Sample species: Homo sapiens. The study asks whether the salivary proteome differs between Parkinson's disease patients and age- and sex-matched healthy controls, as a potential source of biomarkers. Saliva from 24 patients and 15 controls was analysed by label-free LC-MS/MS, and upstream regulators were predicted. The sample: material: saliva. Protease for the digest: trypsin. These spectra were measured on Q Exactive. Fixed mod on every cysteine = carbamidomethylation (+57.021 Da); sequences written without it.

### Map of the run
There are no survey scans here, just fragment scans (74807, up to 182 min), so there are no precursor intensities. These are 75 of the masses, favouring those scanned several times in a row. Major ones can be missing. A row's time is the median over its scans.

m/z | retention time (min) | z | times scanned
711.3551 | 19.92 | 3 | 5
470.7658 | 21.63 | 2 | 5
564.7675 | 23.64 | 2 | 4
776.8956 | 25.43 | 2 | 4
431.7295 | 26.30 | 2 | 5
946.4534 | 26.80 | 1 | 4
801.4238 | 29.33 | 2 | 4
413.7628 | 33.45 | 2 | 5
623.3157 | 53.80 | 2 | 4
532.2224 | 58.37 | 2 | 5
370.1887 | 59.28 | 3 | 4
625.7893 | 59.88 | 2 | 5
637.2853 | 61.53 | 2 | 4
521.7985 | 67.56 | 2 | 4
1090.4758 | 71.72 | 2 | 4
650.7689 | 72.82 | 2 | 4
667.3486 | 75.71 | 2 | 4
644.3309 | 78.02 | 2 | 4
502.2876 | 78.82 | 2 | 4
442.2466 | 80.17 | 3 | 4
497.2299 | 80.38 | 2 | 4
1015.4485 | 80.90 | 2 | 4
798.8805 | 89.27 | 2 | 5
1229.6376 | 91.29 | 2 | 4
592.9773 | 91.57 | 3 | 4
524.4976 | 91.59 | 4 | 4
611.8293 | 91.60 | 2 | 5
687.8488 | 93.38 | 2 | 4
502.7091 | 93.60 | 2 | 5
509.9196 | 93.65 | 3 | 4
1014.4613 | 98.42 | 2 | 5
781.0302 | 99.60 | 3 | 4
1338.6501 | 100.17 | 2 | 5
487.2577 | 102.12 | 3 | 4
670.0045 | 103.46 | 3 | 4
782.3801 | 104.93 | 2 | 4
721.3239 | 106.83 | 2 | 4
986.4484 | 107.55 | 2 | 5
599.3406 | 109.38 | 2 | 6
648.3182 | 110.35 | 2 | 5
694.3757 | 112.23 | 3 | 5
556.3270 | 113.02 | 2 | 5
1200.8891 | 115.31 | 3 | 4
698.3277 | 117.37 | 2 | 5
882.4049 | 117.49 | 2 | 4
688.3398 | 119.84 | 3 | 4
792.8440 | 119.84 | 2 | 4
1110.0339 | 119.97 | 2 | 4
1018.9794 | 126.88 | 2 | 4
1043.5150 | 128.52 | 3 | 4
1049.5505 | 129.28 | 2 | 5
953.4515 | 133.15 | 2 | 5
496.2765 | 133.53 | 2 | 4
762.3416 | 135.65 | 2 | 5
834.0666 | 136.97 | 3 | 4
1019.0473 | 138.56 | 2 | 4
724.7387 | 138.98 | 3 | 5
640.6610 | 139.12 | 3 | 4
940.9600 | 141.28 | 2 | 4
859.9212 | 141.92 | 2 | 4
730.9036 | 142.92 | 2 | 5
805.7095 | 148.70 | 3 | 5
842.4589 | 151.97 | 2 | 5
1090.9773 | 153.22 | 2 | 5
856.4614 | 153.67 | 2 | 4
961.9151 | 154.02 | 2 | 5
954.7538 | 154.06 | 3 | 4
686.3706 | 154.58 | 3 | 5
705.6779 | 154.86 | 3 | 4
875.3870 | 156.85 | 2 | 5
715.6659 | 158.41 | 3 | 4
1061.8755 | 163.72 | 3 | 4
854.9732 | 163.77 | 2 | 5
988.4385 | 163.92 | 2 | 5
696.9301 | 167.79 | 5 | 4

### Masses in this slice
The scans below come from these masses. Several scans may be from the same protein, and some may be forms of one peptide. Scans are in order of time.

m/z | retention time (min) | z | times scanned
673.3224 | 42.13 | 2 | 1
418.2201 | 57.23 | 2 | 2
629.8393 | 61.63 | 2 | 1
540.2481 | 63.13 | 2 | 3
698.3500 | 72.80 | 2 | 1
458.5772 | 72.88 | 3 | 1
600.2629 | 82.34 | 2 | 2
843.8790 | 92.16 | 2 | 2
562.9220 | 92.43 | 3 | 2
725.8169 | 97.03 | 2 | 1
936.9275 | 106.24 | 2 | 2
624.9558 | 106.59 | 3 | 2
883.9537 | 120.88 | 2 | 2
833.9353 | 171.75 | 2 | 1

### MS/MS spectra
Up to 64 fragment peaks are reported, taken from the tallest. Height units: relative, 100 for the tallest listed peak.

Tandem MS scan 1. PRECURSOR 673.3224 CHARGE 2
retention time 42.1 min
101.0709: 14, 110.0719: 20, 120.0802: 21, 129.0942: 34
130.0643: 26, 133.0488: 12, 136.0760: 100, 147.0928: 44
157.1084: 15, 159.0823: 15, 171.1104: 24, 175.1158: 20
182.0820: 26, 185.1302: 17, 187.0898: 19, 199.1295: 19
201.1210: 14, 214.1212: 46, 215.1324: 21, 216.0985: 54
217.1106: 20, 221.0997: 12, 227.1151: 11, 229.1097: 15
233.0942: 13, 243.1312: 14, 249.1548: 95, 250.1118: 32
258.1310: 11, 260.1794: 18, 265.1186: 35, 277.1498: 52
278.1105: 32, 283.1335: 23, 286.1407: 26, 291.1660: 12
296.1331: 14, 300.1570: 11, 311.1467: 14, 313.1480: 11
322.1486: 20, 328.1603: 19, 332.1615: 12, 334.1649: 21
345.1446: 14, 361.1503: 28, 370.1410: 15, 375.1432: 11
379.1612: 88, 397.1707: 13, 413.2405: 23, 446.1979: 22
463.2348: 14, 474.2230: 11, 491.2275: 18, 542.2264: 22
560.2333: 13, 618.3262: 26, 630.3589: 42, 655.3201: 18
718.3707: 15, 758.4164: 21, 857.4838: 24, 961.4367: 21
Peptide: ADVVNNDPMVGSK (less likely, 35%)
Ions assigned:
m/z 286.1407: b3
m/z 291.1660: y3
m/z 618.3262: y6
m/z 961.4367: y9

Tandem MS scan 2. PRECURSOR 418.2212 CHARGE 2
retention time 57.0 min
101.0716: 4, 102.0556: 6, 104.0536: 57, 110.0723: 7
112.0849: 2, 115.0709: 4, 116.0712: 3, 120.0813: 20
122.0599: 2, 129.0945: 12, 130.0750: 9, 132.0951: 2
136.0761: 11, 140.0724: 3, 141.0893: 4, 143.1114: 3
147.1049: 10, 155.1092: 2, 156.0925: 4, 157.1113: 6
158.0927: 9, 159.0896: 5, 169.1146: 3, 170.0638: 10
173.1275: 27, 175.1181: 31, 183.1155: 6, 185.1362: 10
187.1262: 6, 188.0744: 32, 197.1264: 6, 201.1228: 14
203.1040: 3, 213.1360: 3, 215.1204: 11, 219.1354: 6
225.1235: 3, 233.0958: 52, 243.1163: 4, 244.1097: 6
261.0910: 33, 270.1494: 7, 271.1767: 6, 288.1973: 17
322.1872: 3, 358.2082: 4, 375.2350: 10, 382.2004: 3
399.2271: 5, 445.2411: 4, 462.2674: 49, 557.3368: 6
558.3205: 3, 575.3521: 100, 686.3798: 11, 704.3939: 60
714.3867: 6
Peptide: MELSSLR (almost certain, 99%)
Ions assigned:
m/z 102.0556: imm E
m/z 104.0536: imm M
m/z 158.0927: y1-NH3
m/z 173.1275: int LS-CO
m/z 175.1181: y1
m/z 201.1228: int LS
m/z 233.0958: a2
m/z 261.0910: b2
m/z 271.1767: y2-NH3
m/z 358.2082: y3-NH3
m/z 375.2350: y3
m/z 445.2411: y4-NH3
m/z 462.2674: y4
m/z 557.3368: y5-H2O
m/z 558.3205: y5-NH3
m/z 575.3521: y5
m/z 686.3798: y6-H2O
m/z 704.3939: y6

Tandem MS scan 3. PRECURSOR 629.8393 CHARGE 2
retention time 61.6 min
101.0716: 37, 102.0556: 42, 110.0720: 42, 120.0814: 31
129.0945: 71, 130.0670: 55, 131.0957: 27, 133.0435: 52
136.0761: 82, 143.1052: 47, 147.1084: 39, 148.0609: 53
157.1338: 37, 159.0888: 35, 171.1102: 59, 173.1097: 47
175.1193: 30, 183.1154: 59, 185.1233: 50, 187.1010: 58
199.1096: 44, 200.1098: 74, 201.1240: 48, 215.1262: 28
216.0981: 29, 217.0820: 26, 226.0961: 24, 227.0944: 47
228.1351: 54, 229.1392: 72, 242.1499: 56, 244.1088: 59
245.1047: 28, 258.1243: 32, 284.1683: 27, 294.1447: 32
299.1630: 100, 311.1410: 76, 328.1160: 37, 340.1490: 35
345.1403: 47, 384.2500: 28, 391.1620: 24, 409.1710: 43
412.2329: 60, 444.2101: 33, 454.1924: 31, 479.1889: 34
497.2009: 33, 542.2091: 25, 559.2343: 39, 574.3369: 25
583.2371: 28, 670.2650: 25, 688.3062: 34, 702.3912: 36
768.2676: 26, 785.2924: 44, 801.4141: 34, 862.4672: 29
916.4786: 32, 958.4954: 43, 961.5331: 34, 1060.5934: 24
Peptide: GLATDVQTVAQR (more likely than not, 75%)
Ions assigned:
m/z 101.0716: imm Q
m/z 171.1102: b2
m/z 175.1193: y1
m/z 242.1499: b3
m/z 574.3369: y5
m/z 702.3912: y6
m/z 916.4786: y8

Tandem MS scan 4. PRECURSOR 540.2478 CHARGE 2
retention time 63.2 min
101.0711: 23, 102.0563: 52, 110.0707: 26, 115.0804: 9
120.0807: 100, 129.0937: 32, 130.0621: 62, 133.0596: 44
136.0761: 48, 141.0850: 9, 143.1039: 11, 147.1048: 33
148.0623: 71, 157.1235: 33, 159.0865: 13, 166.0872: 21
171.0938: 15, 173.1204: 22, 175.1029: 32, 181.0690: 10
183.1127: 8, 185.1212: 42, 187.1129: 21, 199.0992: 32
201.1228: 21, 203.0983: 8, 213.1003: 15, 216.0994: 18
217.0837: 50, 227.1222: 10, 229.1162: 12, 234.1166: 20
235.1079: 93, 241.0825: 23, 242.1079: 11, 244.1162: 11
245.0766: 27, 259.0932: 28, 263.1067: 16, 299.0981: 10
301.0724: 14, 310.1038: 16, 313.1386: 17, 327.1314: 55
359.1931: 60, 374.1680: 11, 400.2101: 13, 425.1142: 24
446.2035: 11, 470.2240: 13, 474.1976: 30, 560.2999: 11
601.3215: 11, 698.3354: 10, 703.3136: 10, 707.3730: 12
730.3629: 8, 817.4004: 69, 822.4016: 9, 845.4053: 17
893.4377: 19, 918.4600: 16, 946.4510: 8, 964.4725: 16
Peptide: DFSELEPDK (almost certain, 99%)
Ions assigned:
m/z 102.0563: imm E
m/z 120.0807: imm F
m/z 235.1079: a2
m/z 263.1067: b2
m/z 359.1931: y3
m/z 470.2240: y4-H2O
m/z 601.3215: y5
m/z 730.3629: y6
m/z 817.4004: y7
m/z 946.4510: y8-H2O
m/z 964.4725: y8

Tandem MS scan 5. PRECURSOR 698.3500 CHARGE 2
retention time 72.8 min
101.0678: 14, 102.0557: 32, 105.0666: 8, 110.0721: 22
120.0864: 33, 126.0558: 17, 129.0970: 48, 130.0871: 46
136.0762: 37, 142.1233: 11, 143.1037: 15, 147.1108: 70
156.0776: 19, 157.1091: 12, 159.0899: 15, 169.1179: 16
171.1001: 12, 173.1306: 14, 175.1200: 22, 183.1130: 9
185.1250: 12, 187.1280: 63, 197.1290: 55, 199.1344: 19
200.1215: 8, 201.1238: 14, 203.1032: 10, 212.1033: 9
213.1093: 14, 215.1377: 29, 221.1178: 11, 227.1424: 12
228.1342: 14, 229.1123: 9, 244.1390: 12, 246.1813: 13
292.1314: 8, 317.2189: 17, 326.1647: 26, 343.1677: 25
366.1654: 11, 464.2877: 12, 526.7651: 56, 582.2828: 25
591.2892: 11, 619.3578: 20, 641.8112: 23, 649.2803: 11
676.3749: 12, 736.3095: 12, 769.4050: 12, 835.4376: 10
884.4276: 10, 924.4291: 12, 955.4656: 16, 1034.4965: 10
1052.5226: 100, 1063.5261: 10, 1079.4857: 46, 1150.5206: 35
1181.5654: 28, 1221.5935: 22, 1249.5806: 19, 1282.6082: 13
Peptide: LTEPADTITDAVK with a sodium ion in place of a proton (+21.982 Da) (unlocalised) (highly likely, 90%)
Ions assigned:
m/z 102.0557: imm E
m/z 130.0871: y1-NH3
m/z 147.1108: y1
m/z 197.1290: b2-H2O
m/z 215.1377: b2
m/z 246.1813: y2
m/z 317.2189: y3
m/z 326.1647: b3-H2O
m/z 526.7651: y10(2+)
m/z 582.2828: y11-H2O(2+)
m/z 591.2892: y11(2+)
m/z 641.8112: y12(2+)
m/z 649.2803: b6
m/z 884.4276: y8
m/z 955.4656: y9
m/z 1034.4965: y10-H2O
m/z 1052.5226: y10
m/z 1079.4857: b10
m/z 1150.5206: b11
m/z 1181.5654: y11
m/z 1221.5935: a12
m/z 1249.5806: b12
m/z 1282.6082: y12

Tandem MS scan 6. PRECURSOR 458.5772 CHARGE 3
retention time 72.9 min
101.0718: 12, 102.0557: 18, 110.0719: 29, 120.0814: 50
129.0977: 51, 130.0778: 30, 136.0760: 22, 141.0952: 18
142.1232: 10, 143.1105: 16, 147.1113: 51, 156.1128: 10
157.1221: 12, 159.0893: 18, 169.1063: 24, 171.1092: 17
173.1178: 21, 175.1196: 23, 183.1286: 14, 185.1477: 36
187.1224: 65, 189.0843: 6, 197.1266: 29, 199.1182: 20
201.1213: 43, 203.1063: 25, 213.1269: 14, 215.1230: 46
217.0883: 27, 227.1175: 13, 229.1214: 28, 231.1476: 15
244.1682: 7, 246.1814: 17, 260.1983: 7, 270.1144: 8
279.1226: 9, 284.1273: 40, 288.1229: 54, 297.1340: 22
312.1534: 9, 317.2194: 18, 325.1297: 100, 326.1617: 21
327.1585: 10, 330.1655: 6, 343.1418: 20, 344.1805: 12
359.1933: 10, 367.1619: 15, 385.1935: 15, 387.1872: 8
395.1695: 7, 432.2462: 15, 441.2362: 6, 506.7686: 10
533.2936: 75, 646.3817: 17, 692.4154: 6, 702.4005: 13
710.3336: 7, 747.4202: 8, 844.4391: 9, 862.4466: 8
Relative to scan 5, the neutral mass is about 21.98 Da lighter. Recurring here: that scan's y1, y2 and y3. Moved by the same mass: that scan's y8 to 862.4466.
Peptide: LTEPADTITDAVK (almost certain, 99%)
Ions assigned:
m/z 102.0557: imm E
m/z 147.1113: y1
m/z 197.1266: b2-H2O
m/z 246.1814: y2
m/z 312.1534: int DTI-H2O
m/z 317.2194: y3
m/z 330.1655: int DTI
m/z 344.1805: b3
m/z 387.1872: int TDAV
m/z 432.2462: y4
m/z 441.2362: b4
m/z 506.7686: y10-H2O(2+)
m/z 533.2936: y5
m/z 646.3817: y6
m/z 710.3336: b7-H2O
m/z 747.4202: y7
m/z 844.4391: y8-H2O
m/z 862.4466: y8

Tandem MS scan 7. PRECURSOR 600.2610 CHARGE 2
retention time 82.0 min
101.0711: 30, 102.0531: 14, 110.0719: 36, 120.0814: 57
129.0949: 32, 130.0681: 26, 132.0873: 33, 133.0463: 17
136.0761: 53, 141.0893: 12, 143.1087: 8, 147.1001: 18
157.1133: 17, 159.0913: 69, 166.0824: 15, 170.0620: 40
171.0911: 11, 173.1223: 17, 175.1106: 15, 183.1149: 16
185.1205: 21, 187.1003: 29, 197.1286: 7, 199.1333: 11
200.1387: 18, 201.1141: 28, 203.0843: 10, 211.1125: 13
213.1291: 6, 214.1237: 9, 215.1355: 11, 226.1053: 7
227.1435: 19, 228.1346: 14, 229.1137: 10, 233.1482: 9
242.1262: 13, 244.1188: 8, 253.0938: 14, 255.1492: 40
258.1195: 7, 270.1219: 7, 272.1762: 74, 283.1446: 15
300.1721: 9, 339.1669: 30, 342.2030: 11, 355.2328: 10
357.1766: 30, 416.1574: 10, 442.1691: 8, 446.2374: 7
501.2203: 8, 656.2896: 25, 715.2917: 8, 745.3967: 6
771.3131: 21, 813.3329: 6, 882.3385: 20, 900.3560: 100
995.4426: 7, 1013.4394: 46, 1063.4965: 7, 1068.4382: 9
Peptide: no confident match

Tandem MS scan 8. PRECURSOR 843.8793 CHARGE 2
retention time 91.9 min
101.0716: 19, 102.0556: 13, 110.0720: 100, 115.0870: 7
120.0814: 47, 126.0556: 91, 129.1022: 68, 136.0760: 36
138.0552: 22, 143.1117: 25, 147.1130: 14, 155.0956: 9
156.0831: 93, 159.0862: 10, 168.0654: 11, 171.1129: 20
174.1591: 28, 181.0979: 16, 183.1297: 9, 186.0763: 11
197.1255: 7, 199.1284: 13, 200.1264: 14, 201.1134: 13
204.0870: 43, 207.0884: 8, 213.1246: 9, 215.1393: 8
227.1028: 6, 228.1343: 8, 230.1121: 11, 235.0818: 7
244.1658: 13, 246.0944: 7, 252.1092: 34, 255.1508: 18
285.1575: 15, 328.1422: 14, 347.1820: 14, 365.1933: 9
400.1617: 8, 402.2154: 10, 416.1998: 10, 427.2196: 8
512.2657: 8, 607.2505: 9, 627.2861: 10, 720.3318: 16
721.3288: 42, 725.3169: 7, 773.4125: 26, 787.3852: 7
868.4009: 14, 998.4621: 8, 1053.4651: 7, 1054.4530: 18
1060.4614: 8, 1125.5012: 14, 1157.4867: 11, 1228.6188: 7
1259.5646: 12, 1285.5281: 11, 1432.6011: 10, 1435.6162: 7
Peptide: HNLFDDENTAQFVH (highly likely, 85%)
Ions assigned:
m/z 101.0716: imm Q
m/z 102.0556: imm E
m/z 110.0720: imm H
m/z 120.0814: imm F
m/z 235.0818: b2-NH3
m/z 252.1092: b2
m/z 347.1820: b3-H2O
m/z 365.1933: b3
m/z 402.2154: y3
m/z 512.2657: b4
m/z 627.2861: b5
m/z 1060.4614: y9
m/z 1157.4867: b10
m/z 1285.5281: b11
m/z 1432.6011: b12

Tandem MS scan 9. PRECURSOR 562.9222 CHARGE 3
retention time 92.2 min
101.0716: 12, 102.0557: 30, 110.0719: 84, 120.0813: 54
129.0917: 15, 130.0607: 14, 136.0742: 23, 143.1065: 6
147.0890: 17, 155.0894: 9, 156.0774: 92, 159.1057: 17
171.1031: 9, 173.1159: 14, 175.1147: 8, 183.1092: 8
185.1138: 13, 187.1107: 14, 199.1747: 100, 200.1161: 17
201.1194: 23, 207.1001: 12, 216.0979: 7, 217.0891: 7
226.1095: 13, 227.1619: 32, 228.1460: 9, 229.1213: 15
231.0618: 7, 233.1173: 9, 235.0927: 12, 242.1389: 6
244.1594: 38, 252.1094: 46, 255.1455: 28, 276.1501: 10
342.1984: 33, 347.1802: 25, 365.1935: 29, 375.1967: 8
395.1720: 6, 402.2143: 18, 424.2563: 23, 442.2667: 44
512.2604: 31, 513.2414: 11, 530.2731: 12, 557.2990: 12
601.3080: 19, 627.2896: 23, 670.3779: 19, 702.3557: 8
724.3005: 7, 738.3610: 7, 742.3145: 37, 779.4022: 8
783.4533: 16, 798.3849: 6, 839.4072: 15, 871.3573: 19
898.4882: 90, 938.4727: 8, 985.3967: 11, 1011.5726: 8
The same neutral mass as scan 8, in a different charge state and at about the same time. Shared peaks include scan 8's b2, b3, b4, b5 and y3.
Peptide: HNLFDDENTAQFVH (almost certain, 99%)
Ions assigned:
m/z 101.0716: imm Q
m/z 102.0557: imm E
m/z 110.0719: imm H
m/z 120.0813: imm F
m/z 156.0774: y1
m/z 216.0979: int NT
m/z 231.0618: int DD
m/z 252.1094: b2
m/z 255.1455: y2
m/z 347.1802: b3-H2O
m/z 365.1935: b3
m/z 402.2143: y3
m/z 512.2604: b4
m/z 513.2414: y4-NH3
m/z 530.2731: y4
m/z 601.3080: y5
m/z 627.2896: b5
m/z 702.3557: y6
m/z 724.3005: b6-H2O
m/z 742.3145: b6
m/z 798.3849: y7-H2O
m/z 871.3573: b7
m/z 985.3967: b8

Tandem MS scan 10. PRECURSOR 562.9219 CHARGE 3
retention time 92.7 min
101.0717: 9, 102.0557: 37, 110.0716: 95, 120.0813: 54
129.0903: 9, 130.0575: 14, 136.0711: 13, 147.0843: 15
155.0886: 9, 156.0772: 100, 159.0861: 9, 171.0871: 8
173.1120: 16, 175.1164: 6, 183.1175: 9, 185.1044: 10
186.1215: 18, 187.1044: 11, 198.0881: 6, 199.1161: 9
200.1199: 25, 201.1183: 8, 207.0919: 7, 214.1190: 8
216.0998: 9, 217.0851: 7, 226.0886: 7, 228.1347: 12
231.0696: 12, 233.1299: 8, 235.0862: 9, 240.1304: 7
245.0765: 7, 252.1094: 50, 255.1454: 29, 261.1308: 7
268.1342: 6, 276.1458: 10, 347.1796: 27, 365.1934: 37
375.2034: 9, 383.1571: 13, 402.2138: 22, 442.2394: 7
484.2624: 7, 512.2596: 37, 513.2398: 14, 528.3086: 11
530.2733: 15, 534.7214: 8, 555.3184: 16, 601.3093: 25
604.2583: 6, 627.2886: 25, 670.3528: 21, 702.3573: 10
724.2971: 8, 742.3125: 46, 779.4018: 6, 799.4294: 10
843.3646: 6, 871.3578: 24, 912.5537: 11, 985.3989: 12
The same neutral mass as scan 8, in a different charge state. Recurring here: that scan's b2, b3, b4, b5 and y3.
Peptide: HNLFDDENTAQFVH (almost certain, 99%)
Ions assigned:
m/z 101.0717: imm Q
m/z 102.0557: imm E
m/z 110.0716: imm H
m/z 120.0813: imm F
m/z 156.0772: y1
m/z 198.0881: int NT-H2O
m/z 216.0998: int NT
m/z 228.1347: int NL
m/z 245.0765: int DE
m/z 252.1094: b2
m/z 255.1454: y2
m/z 347.1796: b3-H2O
m/z 365.1934: b3
m/z 375.2034: int NLF
m/z 402.2138: y3
m/z 512.2596: b4
m/z 530.2733: y4
m/z 534.7214: b9-H2O(2+)
m/z 601.3093: y5
m/z 627.2886: b5
m/z 702.3573: y6
m/z 742.3125: b6
m/z 843.3646: a7
m/z 871.3578: b7
m/z 985.3989: b8

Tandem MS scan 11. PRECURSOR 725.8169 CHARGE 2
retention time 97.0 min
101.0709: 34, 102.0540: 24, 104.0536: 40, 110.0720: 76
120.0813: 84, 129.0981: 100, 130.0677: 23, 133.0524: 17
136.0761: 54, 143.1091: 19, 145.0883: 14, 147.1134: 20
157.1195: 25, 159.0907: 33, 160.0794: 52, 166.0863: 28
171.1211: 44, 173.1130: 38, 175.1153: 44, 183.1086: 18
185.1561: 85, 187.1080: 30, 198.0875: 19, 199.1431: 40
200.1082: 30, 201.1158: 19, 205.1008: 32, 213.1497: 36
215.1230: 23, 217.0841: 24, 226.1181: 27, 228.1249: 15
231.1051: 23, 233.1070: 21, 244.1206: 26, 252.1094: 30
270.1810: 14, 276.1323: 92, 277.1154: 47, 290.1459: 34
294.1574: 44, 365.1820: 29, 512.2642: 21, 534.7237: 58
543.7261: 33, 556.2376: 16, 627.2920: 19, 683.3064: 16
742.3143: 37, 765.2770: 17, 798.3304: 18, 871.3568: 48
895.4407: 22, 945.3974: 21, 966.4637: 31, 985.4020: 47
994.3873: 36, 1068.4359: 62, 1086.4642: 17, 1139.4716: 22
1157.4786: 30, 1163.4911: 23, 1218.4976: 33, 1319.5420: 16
Compared with scan 10, the neutral mass is about 236.12 Da lighter. Shared peaks include scan 10's b2, b4, b5, b6, b7 and b8. Shifted by that mass: that scan's y3 to 166.0863 (y1 here), y5 to 365.1820 (y3 here).
Peptide: HNLFDDENTAQF (highly likely, 95%)
Ions assigned:
m/z 101.0709: imm Q
m/z 102.0540: imm E
m/z 110.0720: imm H
m/z 120.0813: imm F
m/z 166.0863: y1
m/z 252.1094: b2
m/z 276.1323: y2-H2O
m/z 277.1154: y2-NH3
m/z 365.1820: y3
m/z 512.2642: b4
m/z 534.7237: b9-H2O(2+)
m/z 543.7261: b9(2+)
m/z 627.2920: b5
m/z 742.3143: b6
m/z 871.3568: b7
m/z 985.4020: b8
m/z 1068.4359: b9-H2O
m/z 1086.4642: b9
m/z 1139.4716: b10-H2O
m/z 1157.4786: b10

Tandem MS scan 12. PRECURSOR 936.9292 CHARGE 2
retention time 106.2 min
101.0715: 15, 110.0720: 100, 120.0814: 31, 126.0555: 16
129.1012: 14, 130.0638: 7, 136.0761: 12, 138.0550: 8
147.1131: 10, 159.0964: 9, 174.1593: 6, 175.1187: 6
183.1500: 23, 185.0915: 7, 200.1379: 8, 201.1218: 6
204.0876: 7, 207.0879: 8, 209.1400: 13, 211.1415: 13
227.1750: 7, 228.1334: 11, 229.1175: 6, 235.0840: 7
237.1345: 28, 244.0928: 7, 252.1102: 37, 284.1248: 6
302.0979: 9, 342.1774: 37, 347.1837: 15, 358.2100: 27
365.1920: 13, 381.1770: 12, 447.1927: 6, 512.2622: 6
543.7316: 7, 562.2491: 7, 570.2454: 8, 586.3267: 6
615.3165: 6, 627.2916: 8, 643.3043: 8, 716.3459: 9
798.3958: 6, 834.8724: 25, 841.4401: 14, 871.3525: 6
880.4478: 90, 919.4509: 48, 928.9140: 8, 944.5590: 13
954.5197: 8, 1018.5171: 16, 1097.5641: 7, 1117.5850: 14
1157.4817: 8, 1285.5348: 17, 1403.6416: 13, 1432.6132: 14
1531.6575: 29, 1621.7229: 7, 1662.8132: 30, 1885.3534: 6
Relative to scan 9, this peptide measures about 186.10 Da heavier. Shared peaks include scan 9's b2, b3, b4, b5 and b7. Moved by the same mass: scan 9's y1 to 342.1774 (y3 here).
Peptide: HNLFDDENTAQFVHVS (almost certain, 99%)
Ions assigned:
m/z 101.0715: imm Q
m/z 110.0720: imm H
m/z 120.0814: imm F
m/z 235.0840: b2-NH3
m/z 252.1102: b2
m/z 342.1774: y3
m/z 347.1837: b3-H2O
m/z 365.1920: b3
m/z 512.2622: b4
m/z 543.7316: b9(2+)
m/z 570.2454: b10-H2O(2+)
m/z 627.2916: b5
m/z 834.8724: b14(2+)
m/z 871.3525: b7
m/z 1157.4817: b10
m/z 1285.5348: b11
m/z 1432.6132: b12
m/z 1531.6575: b13
m/z 1621.7229: y14

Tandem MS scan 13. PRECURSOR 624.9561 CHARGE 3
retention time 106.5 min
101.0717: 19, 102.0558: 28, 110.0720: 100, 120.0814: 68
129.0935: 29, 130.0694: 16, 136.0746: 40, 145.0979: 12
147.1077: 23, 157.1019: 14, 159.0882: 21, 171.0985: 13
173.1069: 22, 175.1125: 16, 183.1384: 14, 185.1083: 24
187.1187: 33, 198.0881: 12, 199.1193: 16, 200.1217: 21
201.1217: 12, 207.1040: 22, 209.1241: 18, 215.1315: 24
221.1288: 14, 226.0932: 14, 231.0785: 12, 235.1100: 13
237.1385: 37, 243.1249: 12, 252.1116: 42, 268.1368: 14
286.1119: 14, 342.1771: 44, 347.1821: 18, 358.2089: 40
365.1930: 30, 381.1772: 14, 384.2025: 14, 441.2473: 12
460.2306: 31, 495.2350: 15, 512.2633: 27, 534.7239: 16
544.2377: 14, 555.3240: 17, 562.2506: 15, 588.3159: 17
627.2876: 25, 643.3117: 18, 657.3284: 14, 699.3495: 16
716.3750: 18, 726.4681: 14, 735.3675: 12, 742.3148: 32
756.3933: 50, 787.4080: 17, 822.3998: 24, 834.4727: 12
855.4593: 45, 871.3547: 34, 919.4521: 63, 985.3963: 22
The same neutral mass as scan 12, at another charge and at about the same time. The peaks in common include that scan's b2, b3, b4, b5, b7 and y3.
Peptide: HNLFDDENTAQFVHVS (almost certain, 99%)
Ions assigned:
m/z 101.0717: imm Q
m/z 102.0558: imm E
m/z 110.0720: imm H
m/z 120.0814: imm F
m/z 221.1288: y4(2+)
m/z 252.1116: b2
m/z 342.1771: y3
m/z 347.1821: b3-H2O
m/z 365.1930: b3
m/z 384.2025: int FVH
m/z 441.2473: y4
m/z 495.2350: b4-NH3
m/z 512.2633: b4
m/z 534.7239: b9-H2O(2+)
m/z 588.3159: y5
m/z 627.2876: b5
m/z 699.3495: y6-NH3
m/z 716.3750: y6
m/z 742.3148: b6
m/z 787.4080: y7
m/z 871.3547: b7
m/z 985.3963: b8

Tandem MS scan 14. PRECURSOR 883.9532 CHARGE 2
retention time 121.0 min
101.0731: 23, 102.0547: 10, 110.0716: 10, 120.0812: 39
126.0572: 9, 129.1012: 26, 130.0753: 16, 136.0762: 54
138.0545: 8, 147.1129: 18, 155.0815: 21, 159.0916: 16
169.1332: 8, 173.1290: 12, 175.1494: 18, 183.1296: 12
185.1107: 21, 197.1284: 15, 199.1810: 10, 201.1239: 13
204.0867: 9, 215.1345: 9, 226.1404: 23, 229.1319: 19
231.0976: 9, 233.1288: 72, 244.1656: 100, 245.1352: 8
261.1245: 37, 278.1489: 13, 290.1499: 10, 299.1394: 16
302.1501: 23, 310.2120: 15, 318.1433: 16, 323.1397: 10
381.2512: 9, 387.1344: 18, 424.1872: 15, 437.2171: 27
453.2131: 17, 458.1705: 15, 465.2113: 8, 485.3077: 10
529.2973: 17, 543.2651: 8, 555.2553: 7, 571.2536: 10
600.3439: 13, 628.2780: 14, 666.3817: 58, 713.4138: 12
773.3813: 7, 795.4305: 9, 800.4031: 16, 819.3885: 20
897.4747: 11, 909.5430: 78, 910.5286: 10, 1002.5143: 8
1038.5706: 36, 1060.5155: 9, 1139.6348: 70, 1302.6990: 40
Peptide: FGPYYTEPVIAGLDPK (almost certain, 99%)
Ions assigned:
m/z 102.0547: imm E
m/z 120.0812: imm F
m/z 129.1012: y1-H2O
m/z 136.0762: imm Y
m/z 147.1129: y1
m/z 155.0815: int GP
m/z 169.1332: int PV-CO
m/z 197.1284: int PV
m/z 231.0976: int TE
m/z 233.1288: int PY-CO
m/z 244.1656: y2
m/z 261.1245: int PY
m/z 302.1501: b3
m/z 310.2120: int PVI
m/z 318.1433: int GPY
m/z 381.2512: int PVIA
m/z 424.1872: int PYY
m/z 437.2171: a4
m/z 465.2113: b4
m/z 529.2973: y5
m/z 600.3439: y6
m/z 628.2780: b5
m/z 713.4138: y7
m/z 773.3813: y14-NH3(2+)
m/z 909.5430: y9
m/z 1038.5706: y10
m/z 1139.6348: y11
m/z 1302.6990: y12

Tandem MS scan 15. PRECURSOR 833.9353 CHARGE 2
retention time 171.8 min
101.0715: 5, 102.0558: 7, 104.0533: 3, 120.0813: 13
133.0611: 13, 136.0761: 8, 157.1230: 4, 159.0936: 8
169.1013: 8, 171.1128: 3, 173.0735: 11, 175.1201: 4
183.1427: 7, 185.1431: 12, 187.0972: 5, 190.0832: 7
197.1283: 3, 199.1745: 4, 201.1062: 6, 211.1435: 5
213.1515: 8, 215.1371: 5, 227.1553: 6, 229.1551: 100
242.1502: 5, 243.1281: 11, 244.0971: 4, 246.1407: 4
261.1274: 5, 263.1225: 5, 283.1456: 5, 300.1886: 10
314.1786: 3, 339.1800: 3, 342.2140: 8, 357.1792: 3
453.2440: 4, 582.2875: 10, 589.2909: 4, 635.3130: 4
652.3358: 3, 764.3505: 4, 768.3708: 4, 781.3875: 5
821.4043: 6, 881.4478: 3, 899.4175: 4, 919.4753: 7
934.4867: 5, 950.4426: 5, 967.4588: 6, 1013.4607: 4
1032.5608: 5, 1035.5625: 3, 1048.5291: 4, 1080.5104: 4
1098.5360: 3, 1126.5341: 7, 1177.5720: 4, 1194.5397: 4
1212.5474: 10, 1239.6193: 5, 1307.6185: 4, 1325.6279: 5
Peptide: QAPGQGLEWMGGIIPI (highly likely, 90%)
Ions assigned:
m/z 101.0715: a1
m/z 102.0558: imm E
m/z 104.0533: imm M
m/z 159.0936: imm W
m/z 211.1435: y2-H2O
m/z 229.1551: y2
m/z 453.2440: int PGQGL
m/z 582.2875: int PGQGLE
m/z 635.3130: b7-NH3
m/z 652.3358: b7
m/z 764.3505: b8-NH3
m/z 781.3875: b8
m/z 950.4426: b9-NH3
m/z 967.4588: b9
m/z 1080.5104: b10-H2O
m/z 1194.5397: b12-H2O
m/z 1212.5474: b12
m/z 1307.6185: b13-H2O
m/z 1325.6279: b13

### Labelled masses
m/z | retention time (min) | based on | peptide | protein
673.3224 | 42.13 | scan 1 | ADVVNNDPMVGSK (only a guess) | PYGL, if the peptide is right
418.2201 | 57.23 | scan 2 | MELSSLR | IGHV1-69D (or a close relative)
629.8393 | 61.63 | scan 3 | GLATDVQTVAQR (uncertain) | PSMB3, if the peptide is right
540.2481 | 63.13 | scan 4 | DFSELEPDK | PYGL
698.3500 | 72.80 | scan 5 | LTEPADTITDAVK plus a sodium ion in place of a proton (+21.982 Da), site not determined | KLK1
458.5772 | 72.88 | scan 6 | LTEPADTITDAVK | KLK1
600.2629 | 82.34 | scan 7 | unknown | -
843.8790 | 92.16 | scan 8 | HNLFDDENTAQFVH | KLK1
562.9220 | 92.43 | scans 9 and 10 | HNLFDDENTAQFVH | KLK1
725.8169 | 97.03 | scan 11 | HNLFDDENTAQF | KLK1
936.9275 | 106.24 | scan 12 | HNLFDDENTAQFVHVS | KLK1
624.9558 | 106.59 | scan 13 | HNLFDDENTAQFVHVS | KLK1
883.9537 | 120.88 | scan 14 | FGPYYTEPVIAGLDPK | PSMB3
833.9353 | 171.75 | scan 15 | QAPGQGLEWMGGIIPI | IGHV1-69D (or a close relative)

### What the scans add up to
- Scans 2 and 15: 2 peptides of Immunoglobulin heavy variable 1-69D (IGHV1-69D, A0A0B4J2H0). These scans cover residues 58-73 and 100-106 of its 117 residues. Each could also come from a close relative.
- Scans 5, 6, 8, 9, 10, 11, 12 and 13: 4 peptides of Kallikrein-1 (KLK1, P06870). These scans cover residues 78-93 and 126-138 of its 262 residues.